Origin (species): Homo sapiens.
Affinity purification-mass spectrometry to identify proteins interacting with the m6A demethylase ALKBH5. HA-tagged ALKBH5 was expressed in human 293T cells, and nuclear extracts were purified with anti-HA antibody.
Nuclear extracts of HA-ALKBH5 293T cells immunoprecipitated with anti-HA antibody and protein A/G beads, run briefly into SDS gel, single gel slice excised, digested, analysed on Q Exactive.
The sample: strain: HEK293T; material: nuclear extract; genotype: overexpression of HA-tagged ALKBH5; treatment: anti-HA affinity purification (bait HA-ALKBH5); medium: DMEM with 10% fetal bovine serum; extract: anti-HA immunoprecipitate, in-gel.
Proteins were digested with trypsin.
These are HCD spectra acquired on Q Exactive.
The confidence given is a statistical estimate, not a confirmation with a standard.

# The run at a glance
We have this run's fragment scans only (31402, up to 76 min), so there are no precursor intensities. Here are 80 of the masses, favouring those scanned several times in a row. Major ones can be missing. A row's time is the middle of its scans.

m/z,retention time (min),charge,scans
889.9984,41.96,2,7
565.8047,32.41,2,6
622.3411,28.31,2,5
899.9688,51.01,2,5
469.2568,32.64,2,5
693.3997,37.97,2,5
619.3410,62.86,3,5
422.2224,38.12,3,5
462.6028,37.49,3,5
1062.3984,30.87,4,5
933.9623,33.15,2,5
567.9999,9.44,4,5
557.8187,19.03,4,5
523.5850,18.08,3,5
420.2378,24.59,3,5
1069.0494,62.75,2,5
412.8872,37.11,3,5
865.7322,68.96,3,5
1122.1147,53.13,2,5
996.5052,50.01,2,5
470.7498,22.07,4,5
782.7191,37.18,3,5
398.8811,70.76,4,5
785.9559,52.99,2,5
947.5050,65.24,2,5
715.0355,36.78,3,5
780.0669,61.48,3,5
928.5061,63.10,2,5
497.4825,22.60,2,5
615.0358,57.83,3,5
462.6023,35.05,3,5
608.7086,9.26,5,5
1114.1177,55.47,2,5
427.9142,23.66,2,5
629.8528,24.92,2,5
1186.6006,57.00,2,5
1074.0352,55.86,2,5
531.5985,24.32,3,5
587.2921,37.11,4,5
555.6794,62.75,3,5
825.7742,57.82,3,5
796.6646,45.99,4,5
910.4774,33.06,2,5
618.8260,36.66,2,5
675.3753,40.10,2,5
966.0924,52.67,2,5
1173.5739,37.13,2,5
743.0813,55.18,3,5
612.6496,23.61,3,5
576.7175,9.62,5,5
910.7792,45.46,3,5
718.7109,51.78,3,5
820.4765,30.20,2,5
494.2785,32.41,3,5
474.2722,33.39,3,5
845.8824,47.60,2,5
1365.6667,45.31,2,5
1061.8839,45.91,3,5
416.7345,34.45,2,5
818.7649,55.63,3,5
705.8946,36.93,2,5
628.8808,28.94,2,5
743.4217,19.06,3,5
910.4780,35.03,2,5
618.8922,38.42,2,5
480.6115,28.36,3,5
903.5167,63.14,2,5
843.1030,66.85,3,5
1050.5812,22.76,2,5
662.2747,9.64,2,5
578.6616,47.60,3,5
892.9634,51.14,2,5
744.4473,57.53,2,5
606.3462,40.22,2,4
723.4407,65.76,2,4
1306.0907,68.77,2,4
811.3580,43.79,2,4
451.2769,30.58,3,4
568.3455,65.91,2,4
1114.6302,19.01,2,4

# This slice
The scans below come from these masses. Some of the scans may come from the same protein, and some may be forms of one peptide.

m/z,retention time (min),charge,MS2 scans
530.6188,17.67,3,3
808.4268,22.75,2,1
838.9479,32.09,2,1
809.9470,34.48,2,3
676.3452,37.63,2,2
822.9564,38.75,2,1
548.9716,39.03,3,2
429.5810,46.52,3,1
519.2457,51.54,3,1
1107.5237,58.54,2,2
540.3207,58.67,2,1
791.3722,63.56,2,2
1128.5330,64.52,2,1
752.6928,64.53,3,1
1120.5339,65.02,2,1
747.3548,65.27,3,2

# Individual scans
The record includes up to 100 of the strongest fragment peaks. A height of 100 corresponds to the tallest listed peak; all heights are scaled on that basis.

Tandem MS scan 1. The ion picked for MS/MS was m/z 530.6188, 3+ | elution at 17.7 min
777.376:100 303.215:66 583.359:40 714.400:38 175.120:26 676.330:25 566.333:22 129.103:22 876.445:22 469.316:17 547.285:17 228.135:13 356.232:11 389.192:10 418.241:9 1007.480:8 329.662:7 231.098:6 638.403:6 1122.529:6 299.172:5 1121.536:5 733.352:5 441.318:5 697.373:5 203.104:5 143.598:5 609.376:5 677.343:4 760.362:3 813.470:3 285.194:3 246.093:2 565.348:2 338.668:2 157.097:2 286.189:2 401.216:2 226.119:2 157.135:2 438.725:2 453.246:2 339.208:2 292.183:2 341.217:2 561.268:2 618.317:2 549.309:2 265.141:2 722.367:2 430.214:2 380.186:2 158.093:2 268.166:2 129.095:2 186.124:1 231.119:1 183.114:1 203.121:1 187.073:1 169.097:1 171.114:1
Putative peptide: KGVAINMVTEEDKR (almost certain, 99%)
What each peak is:
| m/z | ion |
|---|---|
| 175.120 | y1 |
| 303.215 | y2 |
| 418.241 | y3 |
| 547.285 | y4 |
| 676.330 | y5 |
| 338.668 | y5^2 |
| 777.376 | y6 |
| 389.192 | y6^2 |
| 876.445 | y7 |
| 438.725 | y7^2 |
| 1007.480 | y8 |
| 1121.536 | y9 |
| 561.268 | y9^2 |
| 186.124 | b2 |
| 285.194 | b3 |
| 356.232 | b4 |
| 469.316 | b5 |
| 583.359 | b6 |
| 292.183 | b6^2 |
| 714.400 | b7 |
| 813.470 | b8 |
| 158.093 | y1-NH3 |
| 286.189 | y2-NH3 |
| 143.598 | y2-NH3^2 |
| 401.216 | y3-NH3 |
| 265.141 | y4-H2O^2 |
| 329.662 | y5-H2O^2 |
| 380.186 | y6-H2O^2 |
| 430.214 | y7-NH3^2 |
| 722.367 | y13-H2O^2 |
| 169.097 | b2-NH3 |
| 268.166 | b3-NH3 |
| 339.208 | b4-NH3 |
| 565.348 | b6-H2O |
| 566.333 | b6-NH3 |
| 697.373 | b7-NH3 |
| 441.318 | a5 |
| 129.103 | internal GV-CO |
| 157.097 | internal GV |
| 171.114 | internal VA |
| 203.104 | internal TE-CO |
| 203.121 | internal MV-CO |
| 228.135 | internal IN |
| 231.098 | internal TE |
| 231.119 | internal MV |
| 246.093 | internal NM |
| 299.172 | internal AIN |
| 341.217 | internal GVAI |

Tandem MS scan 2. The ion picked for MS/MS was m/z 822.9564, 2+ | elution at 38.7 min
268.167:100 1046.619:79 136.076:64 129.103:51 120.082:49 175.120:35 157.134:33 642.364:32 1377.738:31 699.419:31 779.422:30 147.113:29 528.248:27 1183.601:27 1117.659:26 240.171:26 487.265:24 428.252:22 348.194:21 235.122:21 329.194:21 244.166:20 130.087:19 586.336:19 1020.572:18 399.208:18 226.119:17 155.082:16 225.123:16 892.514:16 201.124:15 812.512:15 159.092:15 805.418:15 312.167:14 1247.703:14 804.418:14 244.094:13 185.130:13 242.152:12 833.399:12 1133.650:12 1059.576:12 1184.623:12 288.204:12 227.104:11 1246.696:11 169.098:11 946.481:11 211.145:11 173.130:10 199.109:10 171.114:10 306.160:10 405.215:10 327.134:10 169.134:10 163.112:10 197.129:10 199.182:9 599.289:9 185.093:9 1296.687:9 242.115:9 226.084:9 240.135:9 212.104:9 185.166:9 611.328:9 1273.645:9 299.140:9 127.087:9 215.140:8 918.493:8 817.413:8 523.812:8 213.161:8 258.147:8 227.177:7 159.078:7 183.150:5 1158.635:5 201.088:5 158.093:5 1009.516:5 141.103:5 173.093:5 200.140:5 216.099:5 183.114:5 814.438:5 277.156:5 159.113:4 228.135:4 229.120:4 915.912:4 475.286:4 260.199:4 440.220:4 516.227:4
Putative peptide: (+26)-LQMEAPHIIVGTPGR (highly likely, 85%)
What each peak is:
| m/z | ion |
|---|---|
| 175.120 | y1 |
| 329.194 | y3 |
| 487.265 | y5 |
| 586.336 | y6 |
| 699.419 | y7 |
| 812.512 | y8 |
| 475.286 | y9^2 |
| 1046.619 | y10 |
| 523.812 | y10^2 |
| 1117.659 | y11 |
| 1246.696 | y12 |
| 1377.738 | y13 |
| 268.167 | b2 |
| 399.208 | b3 |
| 528.248 | b4 |
| 599.289 | b5 |
| 833.399 | b7 |
| 946.481 | b8 |
| 1059.576 | b9 |
| 1158.635 | b10 |
| 158.093 | y1-NH3 |
| 312.167 | y3-NH3 |
| 240.171 | a2 |
| 918.493 | a8 |
| 814.438 | precursor-NH3^2 |
| 240.135 | internal VGT-H2O |
| 258.147 | internal VGT |
| 306.160 | internal APH |
| 1247.703 | y12 iso1 |

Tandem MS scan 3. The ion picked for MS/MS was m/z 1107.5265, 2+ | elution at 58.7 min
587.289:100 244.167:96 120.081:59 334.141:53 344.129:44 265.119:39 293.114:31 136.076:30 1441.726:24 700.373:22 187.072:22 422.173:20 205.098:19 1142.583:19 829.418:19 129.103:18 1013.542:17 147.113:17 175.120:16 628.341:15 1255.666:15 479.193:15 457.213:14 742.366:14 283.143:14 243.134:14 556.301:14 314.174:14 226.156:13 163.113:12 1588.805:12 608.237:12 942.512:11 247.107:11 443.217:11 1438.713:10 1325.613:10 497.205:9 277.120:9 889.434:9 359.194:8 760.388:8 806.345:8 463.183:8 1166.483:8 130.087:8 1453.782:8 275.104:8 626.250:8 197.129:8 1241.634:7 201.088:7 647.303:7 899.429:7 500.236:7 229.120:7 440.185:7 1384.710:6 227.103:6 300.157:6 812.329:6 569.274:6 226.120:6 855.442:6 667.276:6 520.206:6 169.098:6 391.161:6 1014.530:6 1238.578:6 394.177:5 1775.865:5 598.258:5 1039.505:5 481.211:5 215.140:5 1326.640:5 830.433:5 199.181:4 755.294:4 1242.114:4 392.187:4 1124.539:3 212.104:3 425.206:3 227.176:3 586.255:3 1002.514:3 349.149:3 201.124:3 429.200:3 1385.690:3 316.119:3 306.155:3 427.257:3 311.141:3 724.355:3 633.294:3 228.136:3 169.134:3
Putative peptide: EYFGEFGEIEAIELPMDPK (almost certain, 99%)
What each peak is:
| m/z | ion |
|---|---|
| 147.113 | y1 |
| 244.167 | y2 |
| 359.194 | y3 |
| 587.289 | y5 |
| 700.373 | y6 |
| 829.418 | y7 |
| 1013.542 | y9 |
| 1142.583 | y10 |
| 1255.666 | y11 |
| 628.341 | y11^2 |
| 1384.710 | y12 |
| 1441.726 | y13 |
| 1588.805 | y14 |
| 293.114 | b2 |
| 440.185 | b3 |
| 497.205 | b4 |
| 626.250 | b5 |
| 129.103 | y1-H2O |
| 130.087 | y1-NH3 |
| 226.156 | y2-H2O |
| 569.274 | y5-H2O |
| 275.104 | b2-H2O |
| 422.173 | b3-H2O |
| 479.193 | b4-H2O |
| 608.237 | b5-H2O |
| 812.329 | b7-H2O |
| 265.119 | a2 |
| 187.072 | internal GE |
| 201.088 | internal EA |
| 205.098 | internal FG |
| 215.140 | internal EI-CO |
| 243.134 | internal EI |
| 277.120 | internal EF |
| 283.143 | internal YF-CO |
| 300.157 | internal GEI |
| 311.141 | internal YF |
| 314.174 | internal IEA |
| 334.141 | internal FGE |
| 344.129 | internal PMD |
| 391.161 | internal GEFG |
| 427.257 | internal IEAI |
| 429.200 | internal GEIE |
| 443.217 | internal EIEA |
| 457.213 | internal LPMD |
| 463.183 | internal EFGE |
| 481.211 | internal FGEF |
| 120.081 | immonium F |
| 136.076 | immonium Y |

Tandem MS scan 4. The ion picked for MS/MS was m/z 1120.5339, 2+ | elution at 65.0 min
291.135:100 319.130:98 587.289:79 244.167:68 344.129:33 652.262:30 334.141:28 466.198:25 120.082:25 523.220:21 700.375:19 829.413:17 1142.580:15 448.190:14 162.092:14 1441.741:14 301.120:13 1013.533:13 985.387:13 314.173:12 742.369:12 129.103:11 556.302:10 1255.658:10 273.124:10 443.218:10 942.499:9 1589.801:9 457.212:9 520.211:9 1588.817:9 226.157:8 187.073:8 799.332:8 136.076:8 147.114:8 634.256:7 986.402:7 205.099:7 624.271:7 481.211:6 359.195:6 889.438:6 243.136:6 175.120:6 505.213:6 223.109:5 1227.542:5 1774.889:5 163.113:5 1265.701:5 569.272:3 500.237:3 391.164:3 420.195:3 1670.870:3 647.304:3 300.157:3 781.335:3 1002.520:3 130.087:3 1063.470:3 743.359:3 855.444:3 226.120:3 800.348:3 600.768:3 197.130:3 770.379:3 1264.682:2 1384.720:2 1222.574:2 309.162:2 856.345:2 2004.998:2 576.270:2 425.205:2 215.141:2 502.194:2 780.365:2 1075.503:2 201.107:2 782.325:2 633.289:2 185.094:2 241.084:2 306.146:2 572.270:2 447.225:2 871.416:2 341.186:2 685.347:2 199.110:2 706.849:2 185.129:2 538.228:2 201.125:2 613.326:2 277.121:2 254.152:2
Compared with scan 3, this peptide measures about 26.01 Da heavier. The peaks in common include that scan's y6, y7, y9, y10, y11, y12, y13 and y14. Shifted by that mass: that scan's b2 to 319.130, b3 to 466.198, b4 to 523.220, b5 to 652.262.
Putative peptide: (+26)-EYFGEFGEIEAIELPMDPK (highly likely, 85%)
What each peak is:
| m/z | ion |
|---|---|
| 147.114 | y1 |
| 244.167 | y2 |
| 359.195 | y3 |
| 587.289 | y5 |
| 700.375 | y6 |
| 829.413 | y7 |
| 942.499 | y8 |
| 1013.533 | y9 |
| 1142.580 | y10 |
| 1255.658 | y11 |
| 1384.720 | y12 |
| 1441.741 | y13 |
| 1588.817 | y14 |
| 1774.889 | y16 |
| 319.130 | b2 |
| 466.198 | b3 |
| 523.220 | b4 |
| 652.262 | b5 |
| 799.332 | b6 |
| 856.345 | b7 |
| 985.387 | b8 |
| 1227.542 | b10 |
| 129.103 | y1-H2O |
| 130.087 | y1-NH3 |
| 226.157 | y2-H2O |
| 341.186 | y3-H2O |
| 569.272 | y5-H2O |
| 301.120 | b2-H2O |
| 448.190 | b3-H2O |
| 505.213 | b4-H2O |
| 634.256 | b5-H2O |
| 781.335 | b6-H2O |
| 291.135 | a2 |
| 624.271 | a5 |
| 185.129 | internal AI |
| 187.073 | internal GE |
| 205.099 | internal FG |
| 215.141 | internal EI-CO |
| 243.136 | internal EI |
| 277.121 | internal EF |
| 300.157 | internal GEI |
| 314.173 | internal IEA |
| 334.141 | internal FGE |
| 344.129 | internal PMD |
| 391.164 | internal GEFG |
| 443.218 | internal EIEA |
| 447.225 | internal FGEI |
| 457.212 | internal LPMD |
| 481.211 | internal FGEF |
| 120.082 | immonium F |
| 136.076 | immonium Y |

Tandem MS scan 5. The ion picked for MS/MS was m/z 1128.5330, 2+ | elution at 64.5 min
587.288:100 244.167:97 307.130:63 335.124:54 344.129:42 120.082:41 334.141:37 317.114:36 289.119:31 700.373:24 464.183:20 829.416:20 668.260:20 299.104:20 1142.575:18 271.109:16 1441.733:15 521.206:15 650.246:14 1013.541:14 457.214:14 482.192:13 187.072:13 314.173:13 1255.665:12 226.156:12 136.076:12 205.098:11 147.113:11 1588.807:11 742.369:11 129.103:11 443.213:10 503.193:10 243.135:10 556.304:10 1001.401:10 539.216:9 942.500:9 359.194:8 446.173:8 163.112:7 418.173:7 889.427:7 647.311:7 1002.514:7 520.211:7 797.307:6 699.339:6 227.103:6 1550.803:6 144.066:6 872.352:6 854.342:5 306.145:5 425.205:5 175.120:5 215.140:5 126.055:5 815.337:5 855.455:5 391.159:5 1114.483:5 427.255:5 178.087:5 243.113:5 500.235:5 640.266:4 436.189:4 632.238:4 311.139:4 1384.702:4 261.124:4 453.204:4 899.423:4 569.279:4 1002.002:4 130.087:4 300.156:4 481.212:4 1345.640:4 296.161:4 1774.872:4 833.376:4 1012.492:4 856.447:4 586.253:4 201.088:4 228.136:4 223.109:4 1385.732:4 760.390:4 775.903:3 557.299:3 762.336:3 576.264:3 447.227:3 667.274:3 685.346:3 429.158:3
Against scan 3, the neutral mass is about 42.01 Da heavier. The peaks in common include scan 3's y6, y7, y9, y10, y11, y12, y13 and y14. Shifted by that mass: that scan's b2 to 335.124, b3 to 482.192, b4 to 539.216, b5 to 668.260.
Putative peptide: (ac)-EYFGEFGEIEAIELPMDPK (more likely than not, 75%)
What each peak is:
| m/z | ion |
|---|---|
| 147.113 | y1 |
| 244.167 | y2 |
| 359.194 | y3 |
| 587.288 | y5 |
| 700.373 | y6 |
| 829.416 | y7 |
| 942.500 | y8 |
| 1013.541 | y9 |
| 1142.575 | y10 |
| 1255.665 | y11 |
| 1384.702 | y12 |
| 1441.733 | y13 |
| 1588.807 | y14 |
| 1774.872 | y16 |
| 335.124 | b2 |
| 482.192 | b3 |
| 539.216 | b4 |
| 668.260 | b5 |
| 815.337 | b6 |
| 872.352 | b7 |
| 1001.401 | b8 |
| 1114.483 | b9 |
| 129.103 | y1-H2O |
| 130.087 | y1-NH3 |
| 226.156 | y2-H2O |
| 569.279 | y5-H2O |
| 317.114 | b2-H2O |
| 464.183 | b3-H2O |
| 521.206 | b4-H2O |
| 650.246 | b5-H2O |
| 854.342 | b7-H2O |
| 144.066 | a1 |
| 307.130 | a2 |
| 640.266 | a5 |
| 187.072 | internal GE |
| 201.088 | internal EA |
| 205.098 | internal FG |
| 215.140 | internal EI-CO |
| 243.135 | internal EI |
| 296.161 | internal IEA-H2O |
| 300.156 | internal GEI |
| 311.139 | internal YF |
| 314.173 | internal IEA |
| 334.141 | internal FGE |
| 344.129 | internal PMD |
| 427.255 | internal IEAI |
| 443.213 | internal EIEA |
| 447.227 | internal FGEI |
| 457.214 | internal LPMD |
| 481.212 | internal FGEF |
| 120.082 | immonium F |
| 136.076 | immonium Y |

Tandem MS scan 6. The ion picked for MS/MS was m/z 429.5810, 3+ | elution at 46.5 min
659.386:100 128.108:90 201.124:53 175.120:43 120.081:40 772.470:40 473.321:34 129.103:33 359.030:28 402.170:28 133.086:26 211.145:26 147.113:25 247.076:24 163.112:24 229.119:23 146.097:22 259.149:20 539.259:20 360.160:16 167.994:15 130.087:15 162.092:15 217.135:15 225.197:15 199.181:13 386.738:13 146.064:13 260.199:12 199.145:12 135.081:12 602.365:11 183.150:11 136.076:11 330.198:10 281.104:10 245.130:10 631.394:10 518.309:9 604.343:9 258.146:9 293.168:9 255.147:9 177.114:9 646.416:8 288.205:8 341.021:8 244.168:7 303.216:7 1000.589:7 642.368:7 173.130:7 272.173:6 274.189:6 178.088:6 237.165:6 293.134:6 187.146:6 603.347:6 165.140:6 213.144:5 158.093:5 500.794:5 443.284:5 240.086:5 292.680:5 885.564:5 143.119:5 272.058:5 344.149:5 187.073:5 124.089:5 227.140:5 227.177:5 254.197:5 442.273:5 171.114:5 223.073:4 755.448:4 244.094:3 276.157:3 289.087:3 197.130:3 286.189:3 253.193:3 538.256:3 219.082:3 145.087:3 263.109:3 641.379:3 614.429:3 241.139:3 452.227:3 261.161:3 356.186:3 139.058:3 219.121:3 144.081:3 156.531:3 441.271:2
Putative peptide: (ac)-LMDLLGEGLKR (highly likely, 85%)
What each peak is:
| m/z | ion |
|---|---|
| 175.120 | y1 |
| 303.216 | y2 |
| 473.321 | y4 |
| 237.165 | y4^2 |
| 602.365 | y5 |
| 659.386 | y6 |
| 330.198 | y6^2 |
| 772.470 | y7 |
| 386.738 | y7^2 |
| 885.564 | y8 |
| 443.284 | y8^2 |
| 1000.589 | y9 |
| 500.794 | y9^2 |
| 402.170 | b3 |
| 158.093 | y1-NH3 |
| 286.189 | y2-NH3 |
| 292.680 | y5-H2O^2 |
| 293.168 | y5-NH3^2 |
| 641.379 | y6-H2O |
| 642.368 | y6-NH3 |
| 755.448 | y7-NH3 |
| 128.108 | a1 |
| 259.149 | a2 |
| 244.094 | internal GEG |
| 360.160 | internal MDL |

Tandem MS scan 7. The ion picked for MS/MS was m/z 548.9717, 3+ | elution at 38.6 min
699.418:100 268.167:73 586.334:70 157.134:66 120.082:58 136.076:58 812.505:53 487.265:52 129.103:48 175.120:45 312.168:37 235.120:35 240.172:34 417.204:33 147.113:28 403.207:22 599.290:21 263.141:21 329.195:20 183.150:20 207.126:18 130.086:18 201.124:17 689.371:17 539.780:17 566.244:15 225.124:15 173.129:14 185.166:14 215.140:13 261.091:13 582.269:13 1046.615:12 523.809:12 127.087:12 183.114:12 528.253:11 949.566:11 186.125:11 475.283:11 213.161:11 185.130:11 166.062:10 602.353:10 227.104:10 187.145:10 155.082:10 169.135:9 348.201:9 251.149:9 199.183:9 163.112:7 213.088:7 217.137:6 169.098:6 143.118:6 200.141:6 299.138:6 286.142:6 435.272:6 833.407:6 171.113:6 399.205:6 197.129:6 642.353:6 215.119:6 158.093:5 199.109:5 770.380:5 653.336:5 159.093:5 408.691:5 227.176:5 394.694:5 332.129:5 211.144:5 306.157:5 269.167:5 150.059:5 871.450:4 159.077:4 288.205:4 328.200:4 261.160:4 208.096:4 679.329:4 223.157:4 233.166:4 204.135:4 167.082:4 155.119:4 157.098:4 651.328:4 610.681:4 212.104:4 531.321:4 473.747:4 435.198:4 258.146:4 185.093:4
Same neutral mass as scan 2, in a different charge state and at about the same time. The peaks in common include scan 2's y3, y5, y6, y7, y8, y9^2, y10 and y10^2.
Putative peptide: (+26)-LQMEAPHIIVGTPGR (highly likely, 90%)
What each peak is:
| m/z | ion |
|---|---|
| 175.120 | y1 |
| 329.195 | y3 |
| 487.265 | y5 |
| 586.334 | y6 |
| 699.418 | y7 |
| 812.505 | y8 |
| 949.566 | y9 |
| 475.283 | y9^2 |
| 1046.615 | y10 |
| 523.809 | y10^2 |
| 689.371 | y13^2 |
| 268.167 | b2 |
| 399.205 | b3 |
| 528.253 | b4 |
| 599.290 | b5 |
| 833.407 | b7 |
| 417.204 | b7^2 |
| 473.747 | b8^2 |
| 158.093 | y1-NH3 |
| 312.168 | y3-NH3 |
| 408.691 | b7-NH3^2 |
| 240.172 | a2 |
| 127.087 | internal PG-CO |
| 129.103 | internal VG-CO |
| 155.082 | internal PG |
| 157.098 | internal VG |
| 159.077 | internal GT |
| 169.098 | internal AP |
| 171.113 | internal TP-CO |
| 185.166 | internal IV-CO |
| 199.109 | internal TP |
| 199.183 | internal II-CO |
| 207.126 | internal PH-CO |
| 213.161 | internal IV |
| 223.157 | internal HI-CO |
| 227.176 | internal II |
| 235.120 | internal PH |
| 251.149 | internal HI |
| 258.146 | internal VGT |
| 261.091 | internal ME |
| 306.157 | internal APH |
| 332.129 | internal MEA |
| 435.198 | internal EAPH |

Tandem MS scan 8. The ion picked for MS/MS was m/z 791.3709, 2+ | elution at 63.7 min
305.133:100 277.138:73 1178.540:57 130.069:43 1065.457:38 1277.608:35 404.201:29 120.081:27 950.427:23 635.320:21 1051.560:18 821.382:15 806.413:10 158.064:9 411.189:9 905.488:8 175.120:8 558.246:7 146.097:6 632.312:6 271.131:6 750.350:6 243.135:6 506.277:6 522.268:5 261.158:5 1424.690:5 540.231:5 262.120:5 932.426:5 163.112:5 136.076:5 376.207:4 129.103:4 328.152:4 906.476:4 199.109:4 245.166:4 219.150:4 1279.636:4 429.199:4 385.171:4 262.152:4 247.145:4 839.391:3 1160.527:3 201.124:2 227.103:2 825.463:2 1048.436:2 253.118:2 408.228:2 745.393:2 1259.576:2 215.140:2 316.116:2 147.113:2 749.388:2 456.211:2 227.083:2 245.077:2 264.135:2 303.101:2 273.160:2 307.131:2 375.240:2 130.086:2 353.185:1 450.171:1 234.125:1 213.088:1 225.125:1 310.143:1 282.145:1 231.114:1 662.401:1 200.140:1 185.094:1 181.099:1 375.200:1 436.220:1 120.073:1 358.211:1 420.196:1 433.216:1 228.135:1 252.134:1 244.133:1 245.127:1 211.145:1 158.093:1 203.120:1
Putative peptide: (+26)-MFVLDEADEMLSR (highly likely, 90%)
What each peak is:
| m/z | ion |
|---|---|
| 175.120 | y1 |
| 262.152 | y2 |
| 375.240 | y3 |
| 506.277 | y4 |
| 635.320 | y5 |
| 750.350 | y6 |
| 821.382 | y7 |
| 950.427 | y8 |
| 1065.457 | y9 |
| 1178.540 | y10 |
| 1277.608 | y11 |
| 1424.690 | y12 |
| 158.064 | b1 |
| 305.133 | b2 |
| 404.201 | b3 |
| 632.312 | b5 |
| 158.093 | y1-NH3 |
| 245.127 | y2-NH3 |
| 358.211 | y3-NH3 |
| 932.426 | y8-H2O |
| 1048.436 | y9-NH3 |
| 1160.527 | y10-H2O |
| 130.069 | a1 |
| 277.138 | a2 |
| 376.207 | a3 |
| 201.124 | internal LS |
| 219.150 | internal FV-CO |
| 245.077 | internal DE |
| 247.145 | internal FV |
| 316.116 | internal DEA |
| 429.199 | internal LDEA |
| 120.081 | immonium F |

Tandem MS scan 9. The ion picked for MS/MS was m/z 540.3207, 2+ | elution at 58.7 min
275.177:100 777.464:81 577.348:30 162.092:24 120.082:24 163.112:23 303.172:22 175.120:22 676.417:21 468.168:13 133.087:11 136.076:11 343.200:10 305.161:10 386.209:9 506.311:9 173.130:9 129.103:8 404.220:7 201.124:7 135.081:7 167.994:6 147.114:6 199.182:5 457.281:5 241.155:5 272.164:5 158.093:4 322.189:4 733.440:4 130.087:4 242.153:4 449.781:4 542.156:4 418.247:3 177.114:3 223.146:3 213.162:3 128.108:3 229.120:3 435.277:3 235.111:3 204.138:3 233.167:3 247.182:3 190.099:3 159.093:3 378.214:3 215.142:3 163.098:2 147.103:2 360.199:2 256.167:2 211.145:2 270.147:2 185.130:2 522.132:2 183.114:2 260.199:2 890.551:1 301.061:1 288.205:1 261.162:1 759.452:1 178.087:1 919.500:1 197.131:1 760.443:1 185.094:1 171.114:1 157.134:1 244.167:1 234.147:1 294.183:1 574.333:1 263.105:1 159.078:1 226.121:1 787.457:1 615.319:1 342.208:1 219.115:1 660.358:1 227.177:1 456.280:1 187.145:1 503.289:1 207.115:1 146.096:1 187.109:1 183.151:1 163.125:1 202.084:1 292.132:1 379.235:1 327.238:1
Putative peptide: (+26)-YLTVAAIFR (more likely than not, 80%)
What each peak is:
| m/z | ion |
|---|---|
| 175.120 | y1 |
| 322.189 | y2 |
| 435.277 | y3 |
| 506.311 | y4 |
| 577.348 | y5 |
| 676.417 | y6 |
| 777.464 | y7 |
| 890.551 | y8 |
| 303.172 | b2 |
| 404.220 | b3 |
| 503.289 | b4 |
| 158.093 | y1-NH3 |
| 305.161 | y2-NH3 |
| 418.247 | y3-NH3 |
| 759.452 | y7-H2O |
| 760.443 | y7-NH3 |
| 386.209 | b3-H2O |
| 162.092 | a1 |
| 275.177 | a2 |
| 157.134 | internal AI-CO |
| 171.114 | internal VA |
| 173.130 | internal TV-CO |
| 183.114 | internal TV-H2O |
| 185.130 | internal AI |
| 187.145 | internal LT-CO |
| 197.131 | internal LT-H2O |
| 201.124 | internal TV |
| 215.142 | internal LT |
| 233.167 | internal IF-CO |
| 242.153 | internal VAA |
| 256.167 | internal AAI |
| 261.162 | internal IF |
| 272.164 | internal TVA |
| 343.200 | internal TVAA |
| 120.082 | immonium F |
| 136.076 | immonium Y |

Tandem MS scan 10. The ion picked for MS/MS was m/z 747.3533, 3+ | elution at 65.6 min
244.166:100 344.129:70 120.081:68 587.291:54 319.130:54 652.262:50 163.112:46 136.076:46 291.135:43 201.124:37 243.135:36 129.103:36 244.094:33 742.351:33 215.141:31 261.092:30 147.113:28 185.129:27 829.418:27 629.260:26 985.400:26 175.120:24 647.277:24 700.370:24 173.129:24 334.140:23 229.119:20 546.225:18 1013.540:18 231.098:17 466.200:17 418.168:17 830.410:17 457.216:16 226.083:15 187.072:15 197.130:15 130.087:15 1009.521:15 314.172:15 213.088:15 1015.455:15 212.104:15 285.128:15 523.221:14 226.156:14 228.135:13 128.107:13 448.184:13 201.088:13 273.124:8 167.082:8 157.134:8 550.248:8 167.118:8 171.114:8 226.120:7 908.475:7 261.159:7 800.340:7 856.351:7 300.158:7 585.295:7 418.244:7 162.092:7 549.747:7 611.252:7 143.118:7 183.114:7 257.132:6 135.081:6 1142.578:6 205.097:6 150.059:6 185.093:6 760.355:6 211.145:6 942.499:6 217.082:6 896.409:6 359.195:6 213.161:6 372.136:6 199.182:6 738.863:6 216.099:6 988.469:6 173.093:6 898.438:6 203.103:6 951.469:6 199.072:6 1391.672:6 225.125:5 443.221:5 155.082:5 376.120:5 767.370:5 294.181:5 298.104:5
The same neutral mass as scan 4, in a different charge state. Recurring here: that scan's y2, y3, y5, y6, y7, y8, y9 and y10.
Putative peptide: (+26)-EYFGEFGEIEAIELPMDPK (highly likely, 90%)
What each peak is:
| m/z | ion |
|---|---|
| 147.113 | y1 |
| 244.166 | y2 |
| 359.195 | y3 |
| 587.291 | y5 |
| 700.370 | y6 |
| 829.418 | y7 |
| 942.499 | y8 |
| 1013.540 | y9 |
| 1142.578 | y10 |
| 319.130 | b2 |
| 466.200 | b3 |
| 523.221 | b4 |
| 652.262 | b5 |
| 856.351 | b7 |
| 985.400 | b8 |
| 129.103 | y1-H2O |
| 130.087 | y1-NH3 |
| 226.156 | y2-H2O |
| 448.184 | b3-H2O |
| 291.135 | a2 |
| 300.158 | internal GEI |
| 314.172 | internal IEA |
| 334.140 | internal FGE |
| 344.129 | internal PMD |
| 457.216 | internal LPMD |
| 120.081 | immonium F |
| 136.076 | immonium Y |

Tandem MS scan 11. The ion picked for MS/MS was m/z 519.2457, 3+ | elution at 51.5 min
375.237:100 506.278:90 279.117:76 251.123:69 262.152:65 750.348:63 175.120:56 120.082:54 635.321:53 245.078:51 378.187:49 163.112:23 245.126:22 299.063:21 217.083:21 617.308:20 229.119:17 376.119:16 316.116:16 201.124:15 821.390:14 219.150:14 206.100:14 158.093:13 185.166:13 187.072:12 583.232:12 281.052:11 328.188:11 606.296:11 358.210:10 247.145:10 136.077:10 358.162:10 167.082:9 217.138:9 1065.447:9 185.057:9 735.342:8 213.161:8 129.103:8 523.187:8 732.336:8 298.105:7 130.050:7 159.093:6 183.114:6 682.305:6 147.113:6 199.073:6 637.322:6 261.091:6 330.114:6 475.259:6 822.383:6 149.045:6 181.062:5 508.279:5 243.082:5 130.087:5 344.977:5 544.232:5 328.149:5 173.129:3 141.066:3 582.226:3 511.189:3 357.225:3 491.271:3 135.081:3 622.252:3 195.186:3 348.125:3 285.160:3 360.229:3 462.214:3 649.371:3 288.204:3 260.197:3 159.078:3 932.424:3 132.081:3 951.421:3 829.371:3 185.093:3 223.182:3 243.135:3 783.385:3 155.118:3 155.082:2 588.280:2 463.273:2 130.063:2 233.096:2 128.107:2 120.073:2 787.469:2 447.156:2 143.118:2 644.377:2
Relative to scan 8, the neutral mass is about 26.01 Da lighter. Shared peaks include that scan's y1, y2, y3, y4, y5, y6, y7 and y9. Moved by the same mass: scan 8's b2 to 279.117, b3 to 378.187, b5 to 606.296.
Putative peptide: MFVLDEADEMLSR (almost certain, 99%)
What each peak is:
| m/z | ion |
|---|---|
| 175.120 | y1 |
| 262.152 | y2 |
| 375.237 | y3 |
| 506.278 | y4 |
| 635.321 | y5 |
| 750.348 | y6 |
| 821.390 | y7 |
| 1065.447 | y9 |
| 279.117 | b2 |
| 378.187 | b3 |
| 491.271 | b4 |
| 606.296 | b5 |
| 735.342 | b6 |
| 158.093 | y1-NH3 |
| 245.126 | y2-NH3 |
| 357.225 | y3-H2O |
| 358.210 | y3-NH3 |
| 617.308 | y5-H2O |
| 732.336 | y6-H2O |
| 932.424 | y8-H2O |
| 251.123 | a2 |
| 463.273 | a4 |
| 159.078 | internal AD-CO |
| 173.129 | internal LS-CO |
| 183.114 | internal LS-H2O |
| 185.166 | internal VL-CO |
| 187.072 | internal AD |
| 201.124 | internal LS |
| 213.161 | internal VL |
| 217.083 | internal DE-CO |
| 219.150 | internal FV-CO |
| 229.119 | internal LD |
| 233.096 | internal EM-CO |
| 243.082 | internal EM-H2O |
| 245.078 | internal DE |
| 247.145 | internal FV |
| 261.091 | internal EM |
| 298.105 | internal DEA-H2O |
| 316.116 | internal DEA |
| 328.188 | internal VLD |
| 358.162 | internal LDE |
| 360.229 | internal FVL |
| 376.119 | internal DEM |
| 447.156 | internal ADEM |
| 475.259 | internal FVLD |
| 120.082 | immonium F |

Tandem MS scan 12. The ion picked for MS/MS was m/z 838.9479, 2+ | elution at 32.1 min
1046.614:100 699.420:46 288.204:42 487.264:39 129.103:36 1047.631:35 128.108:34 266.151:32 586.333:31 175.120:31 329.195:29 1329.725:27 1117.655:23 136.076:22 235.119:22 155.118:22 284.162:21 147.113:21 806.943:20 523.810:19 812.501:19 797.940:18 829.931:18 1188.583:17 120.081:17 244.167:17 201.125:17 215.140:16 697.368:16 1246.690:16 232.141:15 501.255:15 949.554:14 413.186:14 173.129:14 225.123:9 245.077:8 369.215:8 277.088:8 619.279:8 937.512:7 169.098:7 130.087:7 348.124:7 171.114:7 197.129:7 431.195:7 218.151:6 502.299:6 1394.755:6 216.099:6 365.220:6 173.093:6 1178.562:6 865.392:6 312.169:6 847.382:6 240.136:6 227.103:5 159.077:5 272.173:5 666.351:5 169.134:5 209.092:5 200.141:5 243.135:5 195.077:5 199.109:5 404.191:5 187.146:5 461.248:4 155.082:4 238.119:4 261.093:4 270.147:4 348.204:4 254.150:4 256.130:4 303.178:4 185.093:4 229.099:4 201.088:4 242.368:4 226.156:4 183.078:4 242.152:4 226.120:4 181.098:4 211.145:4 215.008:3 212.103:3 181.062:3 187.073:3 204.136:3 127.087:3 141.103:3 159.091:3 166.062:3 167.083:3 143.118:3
Compared with scan 2, this peptide measures about 31.98 Da heavier. The peaks in common include scan 2's y5, y6, y7, y8, y10, y10^2, y11 and y12. Moved by the same mass: that scan's b3 to 431.195, b7 to 865.392.
Putative peptide: (ac)-LQM(ox)EAPHIIVGTPGR (highly likely, 85%)
What each peak is:
| m/z | ion |
|---|---|
| 175.120 | y1 |
| 232.141 | y2 |
| 329.195 | y3 |
| 487.264 | y5 |
| 586.333 | y6 |
| 699.420 | y7 |
| 812.501 | y8 |
| 949.554 | y9 |
| 1046.614 | y10 |
| 523.810 | y10^2 |
| 1117.655 | y11 |
| 1246.690 | y12 |
| 697.368 | y13^2 |
| 284.162 | b2 |
| 431.195 | b3 |
| 865.392 | b7 |
| 312.169 | y3-NH3 |
| 1329.725 | y13-CH4SO |
| 266.151 | b2-H2O |
| 413.186 | b3-H2O |
| 847.382 | b7-H2O |
| 128.108 | a1 |
| 806.943 | precursor-CH4SO^2 |
| 127.087 | internal PG-CO |
| 141.103 | internal AP-CO |
| 155.082 | internal PG |
| 159.077 | internal GT |
| 169.098 | internal AP |
| 171.114 | internal TP-CO |
| 173.093 | internal EA-CO |
| 181.098 | internal TP-H2O |
| 183.078 | internal EA-H2O |
| 199.109 | internal TP |
| 201.088 | internal EA |
| 235.119 | internal PH |
| 238.119 | internal GTP-H2O |
| 256.130 | internal GTP |
| 277.088 | internal M(ox)E |
| 348.124 | internal M(ox)EA |
| 348.204 | internal PHI |

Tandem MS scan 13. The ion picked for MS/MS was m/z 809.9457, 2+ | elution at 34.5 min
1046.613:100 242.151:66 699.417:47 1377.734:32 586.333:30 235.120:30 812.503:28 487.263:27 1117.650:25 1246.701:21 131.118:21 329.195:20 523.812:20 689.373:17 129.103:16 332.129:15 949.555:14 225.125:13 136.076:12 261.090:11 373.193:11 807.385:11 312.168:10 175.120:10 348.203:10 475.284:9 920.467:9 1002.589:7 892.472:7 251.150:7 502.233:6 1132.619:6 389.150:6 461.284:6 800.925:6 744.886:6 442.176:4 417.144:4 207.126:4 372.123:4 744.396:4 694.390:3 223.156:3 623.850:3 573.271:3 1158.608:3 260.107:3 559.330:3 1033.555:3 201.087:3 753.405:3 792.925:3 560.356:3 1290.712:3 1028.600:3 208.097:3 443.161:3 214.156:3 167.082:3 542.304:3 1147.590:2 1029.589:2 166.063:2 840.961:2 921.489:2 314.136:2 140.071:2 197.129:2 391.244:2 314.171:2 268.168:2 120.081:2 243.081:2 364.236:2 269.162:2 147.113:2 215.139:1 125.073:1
Relative to scan 7, this peptide measures about 26.02 Da lighter. Recurring here: that scan's y6, y7, y8, y9, y9^2, y10, y10^2 and y13^2. Shifted by that mass: that scan's b2 to 242.151, b3 to 373.193, b4 to 502.233, b5 to 573.271, b7 to 807.385.
Putative peptide: LQMEAPHIIVGTPGR (almost certain, 99%)
What each peak is:
| m/z | ion |
|---|---|
| 175.120 | y1 |
| 329.195 | y3 |
| 487.263 | y5 |
| 586.333 | y6 |
| 699.417 | y7 |
| 812.503 | y8 |
| 949.555 | y9 |
| 475.284 | y9^2 |
| 1046.613 | y10 |
| 523.812 | y10^2 |
| 1117.650 | y11 |
| 559.330 | y11^2 |
| 1246.701 | y12 |
| 623.850 | y12^2 |
| 1377.734 | y13 |
| 689.373 | y13^2 |
| 753.405 | y14^2 |
| 242.151 | b2 |
| 373.193 | b3 |
| 502.233 | b4 |
| 573.271 | b5 |
| 807.385 | b7 |
| 920.467 | b8 |
| 1033.555 | b9 |
| 1132.619 | b10 |
| 312.168 | y3-NH3 |
| 1028.600 | y10-H2O |
| 1029.589 | y10-NH3 |
| 744.396 | y14-H2O^2 |
| 744.886 | y14-NH3^2 |
| 225.125 | b2-NH3 |
| 214.156 | a2 |
| 892.472 | a8 |
| 201.087 | internal EA |
| 207.126 | internal PH-CO |
| 223.156 | internal HI-CO |
| 235.120 | internal PH |
| 243.081 | internal ME-H2O |
| 251.150 | internal HI |
| 260.107 | internal QM |
| 261.090 | internal ME |
| 332.129 | internal MEA |
| 348.203 | internal PHI |
| 364.236 | internal HII |
| 389.150 | internal QME |
| 560.356 | internal PHIIV |

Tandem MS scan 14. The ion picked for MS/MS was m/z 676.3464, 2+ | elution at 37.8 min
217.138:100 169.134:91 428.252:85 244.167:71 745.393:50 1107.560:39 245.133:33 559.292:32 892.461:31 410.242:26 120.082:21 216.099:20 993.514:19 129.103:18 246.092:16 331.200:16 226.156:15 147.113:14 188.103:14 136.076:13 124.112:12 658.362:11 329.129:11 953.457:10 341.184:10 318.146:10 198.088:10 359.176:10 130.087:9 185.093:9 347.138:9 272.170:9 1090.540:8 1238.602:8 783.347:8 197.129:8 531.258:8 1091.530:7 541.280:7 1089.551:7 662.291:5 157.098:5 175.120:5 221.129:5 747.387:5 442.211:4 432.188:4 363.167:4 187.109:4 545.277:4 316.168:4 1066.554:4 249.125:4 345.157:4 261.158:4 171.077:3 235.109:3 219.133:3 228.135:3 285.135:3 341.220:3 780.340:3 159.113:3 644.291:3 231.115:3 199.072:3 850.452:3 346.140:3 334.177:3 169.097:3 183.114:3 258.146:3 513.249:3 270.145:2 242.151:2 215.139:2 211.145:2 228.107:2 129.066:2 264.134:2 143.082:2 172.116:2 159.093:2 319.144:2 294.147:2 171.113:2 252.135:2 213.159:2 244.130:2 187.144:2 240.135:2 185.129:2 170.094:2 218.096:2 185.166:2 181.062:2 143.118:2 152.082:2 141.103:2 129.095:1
Putative peptide: IMNTFSVMPSPK (almost certain, 99%)
What each peak is:
| m/z | ion |
|---|---|
| 147.113 | y1 |
| 244.167 | y2 |
| 331.200 | y3 |
| 428.252 | y4 |
| 559.292 | y5 |
| 658.362 | y6 |
| 745.393 | y7 |
| 892.461 | y8 |
| 993.514 | y9 |
| 1107.560 | y10 |
| 1238.602 | y11 |
| 245.133 | b2 |
| 359.176 | b3 |
| 129.103 | y1-H2O |
| 130.087 | y1-NH3 |
| 226.156 | y2-H2O |
| 410.242 | y4-H2O |
| 541.280 | y5-H2O |
| 1089.551 | y10-H2O |
| 545.277 | y10-H2O^2 |
| 442.211 | b4-H2O |
| 217.138 | a2 |
| 157.098 | internal PS-CO |
| 159.113 | internal SV-CO |
| 169.097 | internal SV-H2O |
| 185.093 | internal PS |
| 187.109 | internal SV |
| 188.103 | internal NT-CO |
| 198.088 | internal NT-H2O |
| 216.099 | internal NT |
| 218.096 | internal MN-CO |
| 221.129 | internal TF-CO |
| 231.115 | internal VM |
| 235.109 | internal FS |
| 246.092 | internal MN |
| 249.125 | internal TF |
| 316.168 | internal FSV-H2O |
| 329.129 | internal MNT-H2O |
| 334.177 | internal FSV |
| 345.157 | internal NTF-H2O |
| 347.138 | internal MNT |
| 363.167 | internal NTF |
| 120.082 | immonium F |

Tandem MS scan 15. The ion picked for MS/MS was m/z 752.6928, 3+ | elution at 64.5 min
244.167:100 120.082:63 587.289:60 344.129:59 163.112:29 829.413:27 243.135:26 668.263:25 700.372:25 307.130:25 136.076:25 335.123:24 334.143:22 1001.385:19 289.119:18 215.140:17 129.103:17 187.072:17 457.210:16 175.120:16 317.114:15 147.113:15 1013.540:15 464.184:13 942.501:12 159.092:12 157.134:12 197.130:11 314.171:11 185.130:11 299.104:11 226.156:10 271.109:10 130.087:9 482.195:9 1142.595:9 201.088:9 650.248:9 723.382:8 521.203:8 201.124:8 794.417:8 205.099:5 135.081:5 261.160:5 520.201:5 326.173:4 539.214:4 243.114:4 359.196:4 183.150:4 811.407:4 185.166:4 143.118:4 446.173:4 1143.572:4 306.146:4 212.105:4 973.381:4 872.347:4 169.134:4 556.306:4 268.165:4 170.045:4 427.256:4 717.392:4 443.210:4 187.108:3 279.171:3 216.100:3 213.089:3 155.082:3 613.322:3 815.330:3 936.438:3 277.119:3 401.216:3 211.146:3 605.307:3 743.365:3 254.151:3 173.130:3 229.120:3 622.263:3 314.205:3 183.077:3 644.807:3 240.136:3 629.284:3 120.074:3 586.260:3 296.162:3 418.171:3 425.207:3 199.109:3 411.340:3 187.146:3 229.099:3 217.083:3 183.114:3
Compared with scan 3, this peptide measures about 42.02 Da heavier. The peaks in common include that scan's y1, y2, y3, y5, y6, y7, y9 and y10. Moved by the same mass: scan 3's b2 to 335.123, b3 to 482.195, b4 to 539.214, b5 to 668.263.
Putative peptide: (ac)-EYFGEFGEIEAIELPMDPK (more likely than not, 80%)
What each peak is:
| m/z | ion |
|---|---|
| 147.113 | y1 |
| 244.167 | y2 |
| 359.196 | y3 |
| 587.289 | y5 |
| 700.372 | y6 |
| 829.413 | y7 |
| 942.501 | y8 |
| 1013.540 | y9 |
| 1142.595 | y10 |
| 335.123 | b2 |
| 482.195 | b3 |
| 539.214 | b4 |
| 668.263 | b5 |
| 815.330 | b6 |
| 872.347 | b7 |
| 1001.385 | b8 |
| 129.103 | y1-H2O |
| 130.087 | y1-NH3 |
| 226.156 | y2-H2O |
| 811.407 | y7-H2O |
| 317.114 | b2-H2O |
| 464.184 | b3-H2O |
| 521.203 | b4-H2O |
| 650.248 | b5-H2O |
| 307.130 | a2 |
| 157.134 | internal AI-CO |
| 183.077 | internal EA-H2O |
| 183.150 | internal LP-CO |
| 185.130 | internal AI |
| 187.072 | internal GE |
| 201.088 | internal EA |
| 205.099 | internal FG |
| 211.146 | internal LP |
| 213.089 | internal DP |
| 215.140 | internal EI-CO |
| 229.099 | internal PM |
| 243.135 | internal EI |
| 277.119 | internal EF |
| 296.162 | internal IEA-H2O |
| 314.171 | internal IEA |
| 334.143 | internal FGE |
| 344.129 | internal PMD |
| 427.256 | internal IEAI |
| 457.210 | internal LPMD |
| 120.082 | immonium F |
| 136.076 | immonium Y |

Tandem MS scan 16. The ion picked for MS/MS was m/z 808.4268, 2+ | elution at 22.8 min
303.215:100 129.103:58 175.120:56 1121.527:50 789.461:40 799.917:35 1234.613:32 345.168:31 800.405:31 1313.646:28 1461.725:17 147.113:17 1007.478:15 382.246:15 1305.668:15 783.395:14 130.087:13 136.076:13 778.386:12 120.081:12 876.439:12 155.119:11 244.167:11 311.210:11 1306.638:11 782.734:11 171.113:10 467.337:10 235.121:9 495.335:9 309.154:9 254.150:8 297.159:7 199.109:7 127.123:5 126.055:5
Compared with scan 1, this peptide measures about 26.00 Da heavier. Shared peaks include scan 1's y1, y2, y7, y8 and y9. Moved by the same mass: scan 1's b4 to 382.246.
Putative peptide: (+26)-KGVAINMVTEEDKR (highly likely, 85%)
What each peak is:
| m/z | ion |
|---|---|
| 175.120 | y1 |
| 303.215 | y2 |
| 876.439 | y7 |
| 1007.478 | y8 |
| 1121.527 | y9 |
| 1234.613 | y10 |
| 1305.668 | y11 |
| 1461.725 | y13 |
| 155.119 | b1 |
| 311.210 | b3 |
| 382.246 | b4 |
| 495.335 | b5 |
| 1313.646 | b12 |
| 127.123 | a1 |
| 467.337 | a5 |
| 799.917 | precursor-NH3^2 |
| 171.113 | internal VA |

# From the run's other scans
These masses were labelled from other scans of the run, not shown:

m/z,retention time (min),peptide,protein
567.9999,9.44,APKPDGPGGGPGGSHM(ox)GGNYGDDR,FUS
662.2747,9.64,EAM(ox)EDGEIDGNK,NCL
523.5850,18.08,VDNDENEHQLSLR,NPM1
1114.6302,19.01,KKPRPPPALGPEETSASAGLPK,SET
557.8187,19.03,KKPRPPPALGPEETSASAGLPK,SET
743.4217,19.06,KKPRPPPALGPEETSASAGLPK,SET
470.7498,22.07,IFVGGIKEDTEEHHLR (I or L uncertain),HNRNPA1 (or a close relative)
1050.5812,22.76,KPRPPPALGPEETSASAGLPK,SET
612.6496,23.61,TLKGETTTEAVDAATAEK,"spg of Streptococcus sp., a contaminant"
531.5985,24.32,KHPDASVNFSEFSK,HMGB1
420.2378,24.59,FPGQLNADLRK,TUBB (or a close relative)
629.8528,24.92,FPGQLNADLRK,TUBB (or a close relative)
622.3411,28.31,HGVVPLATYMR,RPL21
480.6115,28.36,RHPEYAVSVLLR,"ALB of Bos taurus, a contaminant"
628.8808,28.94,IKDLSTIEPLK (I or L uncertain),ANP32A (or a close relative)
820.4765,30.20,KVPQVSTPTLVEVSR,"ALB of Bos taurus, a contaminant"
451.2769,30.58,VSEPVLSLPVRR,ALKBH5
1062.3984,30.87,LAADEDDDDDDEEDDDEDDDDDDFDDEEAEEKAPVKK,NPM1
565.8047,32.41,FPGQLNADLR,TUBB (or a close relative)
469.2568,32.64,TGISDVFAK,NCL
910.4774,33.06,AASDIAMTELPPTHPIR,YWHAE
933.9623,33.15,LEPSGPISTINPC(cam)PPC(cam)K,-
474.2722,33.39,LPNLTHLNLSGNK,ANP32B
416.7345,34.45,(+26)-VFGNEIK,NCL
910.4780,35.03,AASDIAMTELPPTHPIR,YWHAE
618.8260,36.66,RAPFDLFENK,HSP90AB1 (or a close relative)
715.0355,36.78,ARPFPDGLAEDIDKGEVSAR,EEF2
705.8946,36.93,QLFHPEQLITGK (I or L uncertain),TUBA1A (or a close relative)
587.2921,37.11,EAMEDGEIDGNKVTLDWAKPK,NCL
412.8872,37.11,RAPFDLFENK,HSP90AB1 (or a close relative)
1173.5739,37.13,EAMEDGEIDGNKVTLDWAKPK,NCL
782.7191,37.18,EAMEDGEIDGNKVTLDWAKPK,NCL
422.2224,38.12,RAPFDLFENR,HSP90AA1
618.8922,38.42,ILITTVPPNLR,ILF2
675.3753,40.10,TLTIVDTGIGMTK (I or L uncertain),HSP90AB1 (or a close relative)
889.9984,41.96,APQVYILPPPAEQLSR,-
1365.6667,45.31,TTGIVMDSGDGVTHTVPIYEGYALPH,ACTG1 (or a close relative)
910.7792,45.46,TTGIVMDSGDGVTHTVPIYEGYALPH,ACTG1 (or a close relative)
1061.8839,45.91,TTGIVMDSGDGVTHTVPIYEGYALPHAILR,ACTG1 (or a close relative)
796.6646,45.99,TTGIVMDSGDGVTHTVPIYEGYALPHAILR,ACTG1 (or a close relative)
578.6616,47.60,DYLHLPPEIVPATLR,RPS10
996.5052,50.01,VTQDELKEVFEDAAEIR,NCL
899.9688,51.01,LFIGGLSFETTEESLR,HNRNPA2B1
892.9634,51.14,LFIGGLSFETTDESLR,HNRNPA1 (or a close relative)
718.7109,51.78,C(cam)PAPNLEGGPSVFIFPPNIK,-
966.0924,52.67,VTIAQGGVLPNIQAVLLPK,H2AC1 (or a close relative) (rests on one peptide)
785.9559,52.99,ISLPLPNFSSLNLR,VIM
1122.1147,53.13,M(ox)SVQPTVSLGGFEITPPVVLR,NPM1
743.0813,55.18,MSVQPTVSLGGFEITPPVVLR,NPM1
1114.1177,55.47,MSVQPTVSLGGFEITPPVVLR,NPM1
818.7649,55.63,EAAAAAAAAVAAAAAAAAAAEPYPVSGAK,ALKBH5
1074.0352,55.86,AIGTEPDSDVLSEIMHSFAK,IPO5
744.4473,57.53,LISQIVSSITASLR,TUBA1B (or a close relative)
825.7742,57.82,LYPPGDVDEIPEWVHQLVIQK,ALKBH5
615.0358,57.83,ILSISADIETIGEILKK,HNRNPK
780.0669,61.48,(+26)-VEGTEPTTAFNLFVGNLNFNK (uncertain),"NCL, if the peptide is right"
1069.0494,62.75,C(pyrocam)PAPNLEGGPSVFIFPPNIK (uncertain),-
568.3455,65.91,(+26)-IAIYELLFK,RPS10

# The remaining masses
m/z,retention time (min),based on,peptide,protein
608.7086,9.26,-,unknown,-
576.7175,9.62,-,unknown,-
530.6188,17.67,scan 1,KGVAINMVTEEDKR,EIF4A1
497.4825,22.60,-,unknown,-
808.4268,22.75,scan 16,(+26)-KGVAINMVTEEDKR,EIF4A1
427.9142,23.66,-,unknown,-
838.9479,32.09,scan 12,(ac)-LQM(ox)EAPHIIVGTPGR,EIF4A1
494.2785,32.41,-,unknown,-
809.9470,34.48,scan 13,LQMEAPHIIVGTPGR,EIF4A1
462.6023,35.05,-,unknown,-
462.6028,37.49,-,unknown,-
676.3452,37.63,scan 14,IMNTFSVMPSPK,TUBB2A (or a close relative)
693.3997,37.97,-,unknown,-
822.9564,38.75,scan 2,(+26)-LQMEAPHIIVGTPGR,EIF4A1
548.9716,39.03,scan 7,(+26)-LQMEAPHIIVGTPGR,EIF4A1
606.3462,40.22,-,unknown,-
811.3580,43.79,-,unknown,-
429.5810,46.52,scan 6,(ac)-LMDLLGEGLKR,RARS1
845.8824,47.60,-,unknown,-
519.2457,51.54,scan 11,MFVLDEADEMLSR,EIF4A1 (or a close relative)
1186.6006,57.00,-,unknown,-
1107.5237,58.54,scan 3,EYFGEFGEIEAIELPMDPK,HNRNPAB
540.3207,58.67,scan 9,(+26)-YLTVAAIFR (uncertain),"TUBB2A (or a close relative), if the peptide is right"
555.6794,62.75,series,"probably an ethoxylated polymer, one of a series 44.026 Da apart in neutral mass",-
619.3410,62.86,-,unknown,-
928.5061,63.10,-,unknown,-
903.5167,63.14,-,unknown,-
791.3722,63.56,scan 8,(+26)-MFVLDEADEMLSR,EIF4A1 (or a close relative)
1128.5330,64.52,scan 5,(ac)-EYFGEFGEIEAIELPMDPK (uncertain),"HNRNPAB, if the peptide is right"
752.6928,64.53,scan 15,(ac)-EYFGEFGEIEAIELPMDPK (uncertain),"HNRNPAB, if the peptide is right"
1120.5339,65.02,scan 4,(+26)-EYFGEFGEIEAIELPMDPK,HNRNPAB
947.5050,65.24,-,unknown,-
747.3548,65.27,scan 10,(+26)-EYFGEFGEIEAIELPMDPK,HNRNPAB
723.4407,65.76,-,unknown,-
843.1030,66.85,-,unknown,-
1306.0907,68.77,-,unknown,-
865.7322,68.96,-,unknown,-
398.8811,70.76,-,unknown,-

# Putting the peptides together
- Scans 1, 2, 7, 8, 11, 12, 13 and 16: 3 peptides of Eukaryotic initiation factor 4A-I (EIF4A1, P60842). These scans cover residues 147-161, 178-190 and 369-382 of its 406 residues. 1 of the peptides could also come from a close relative.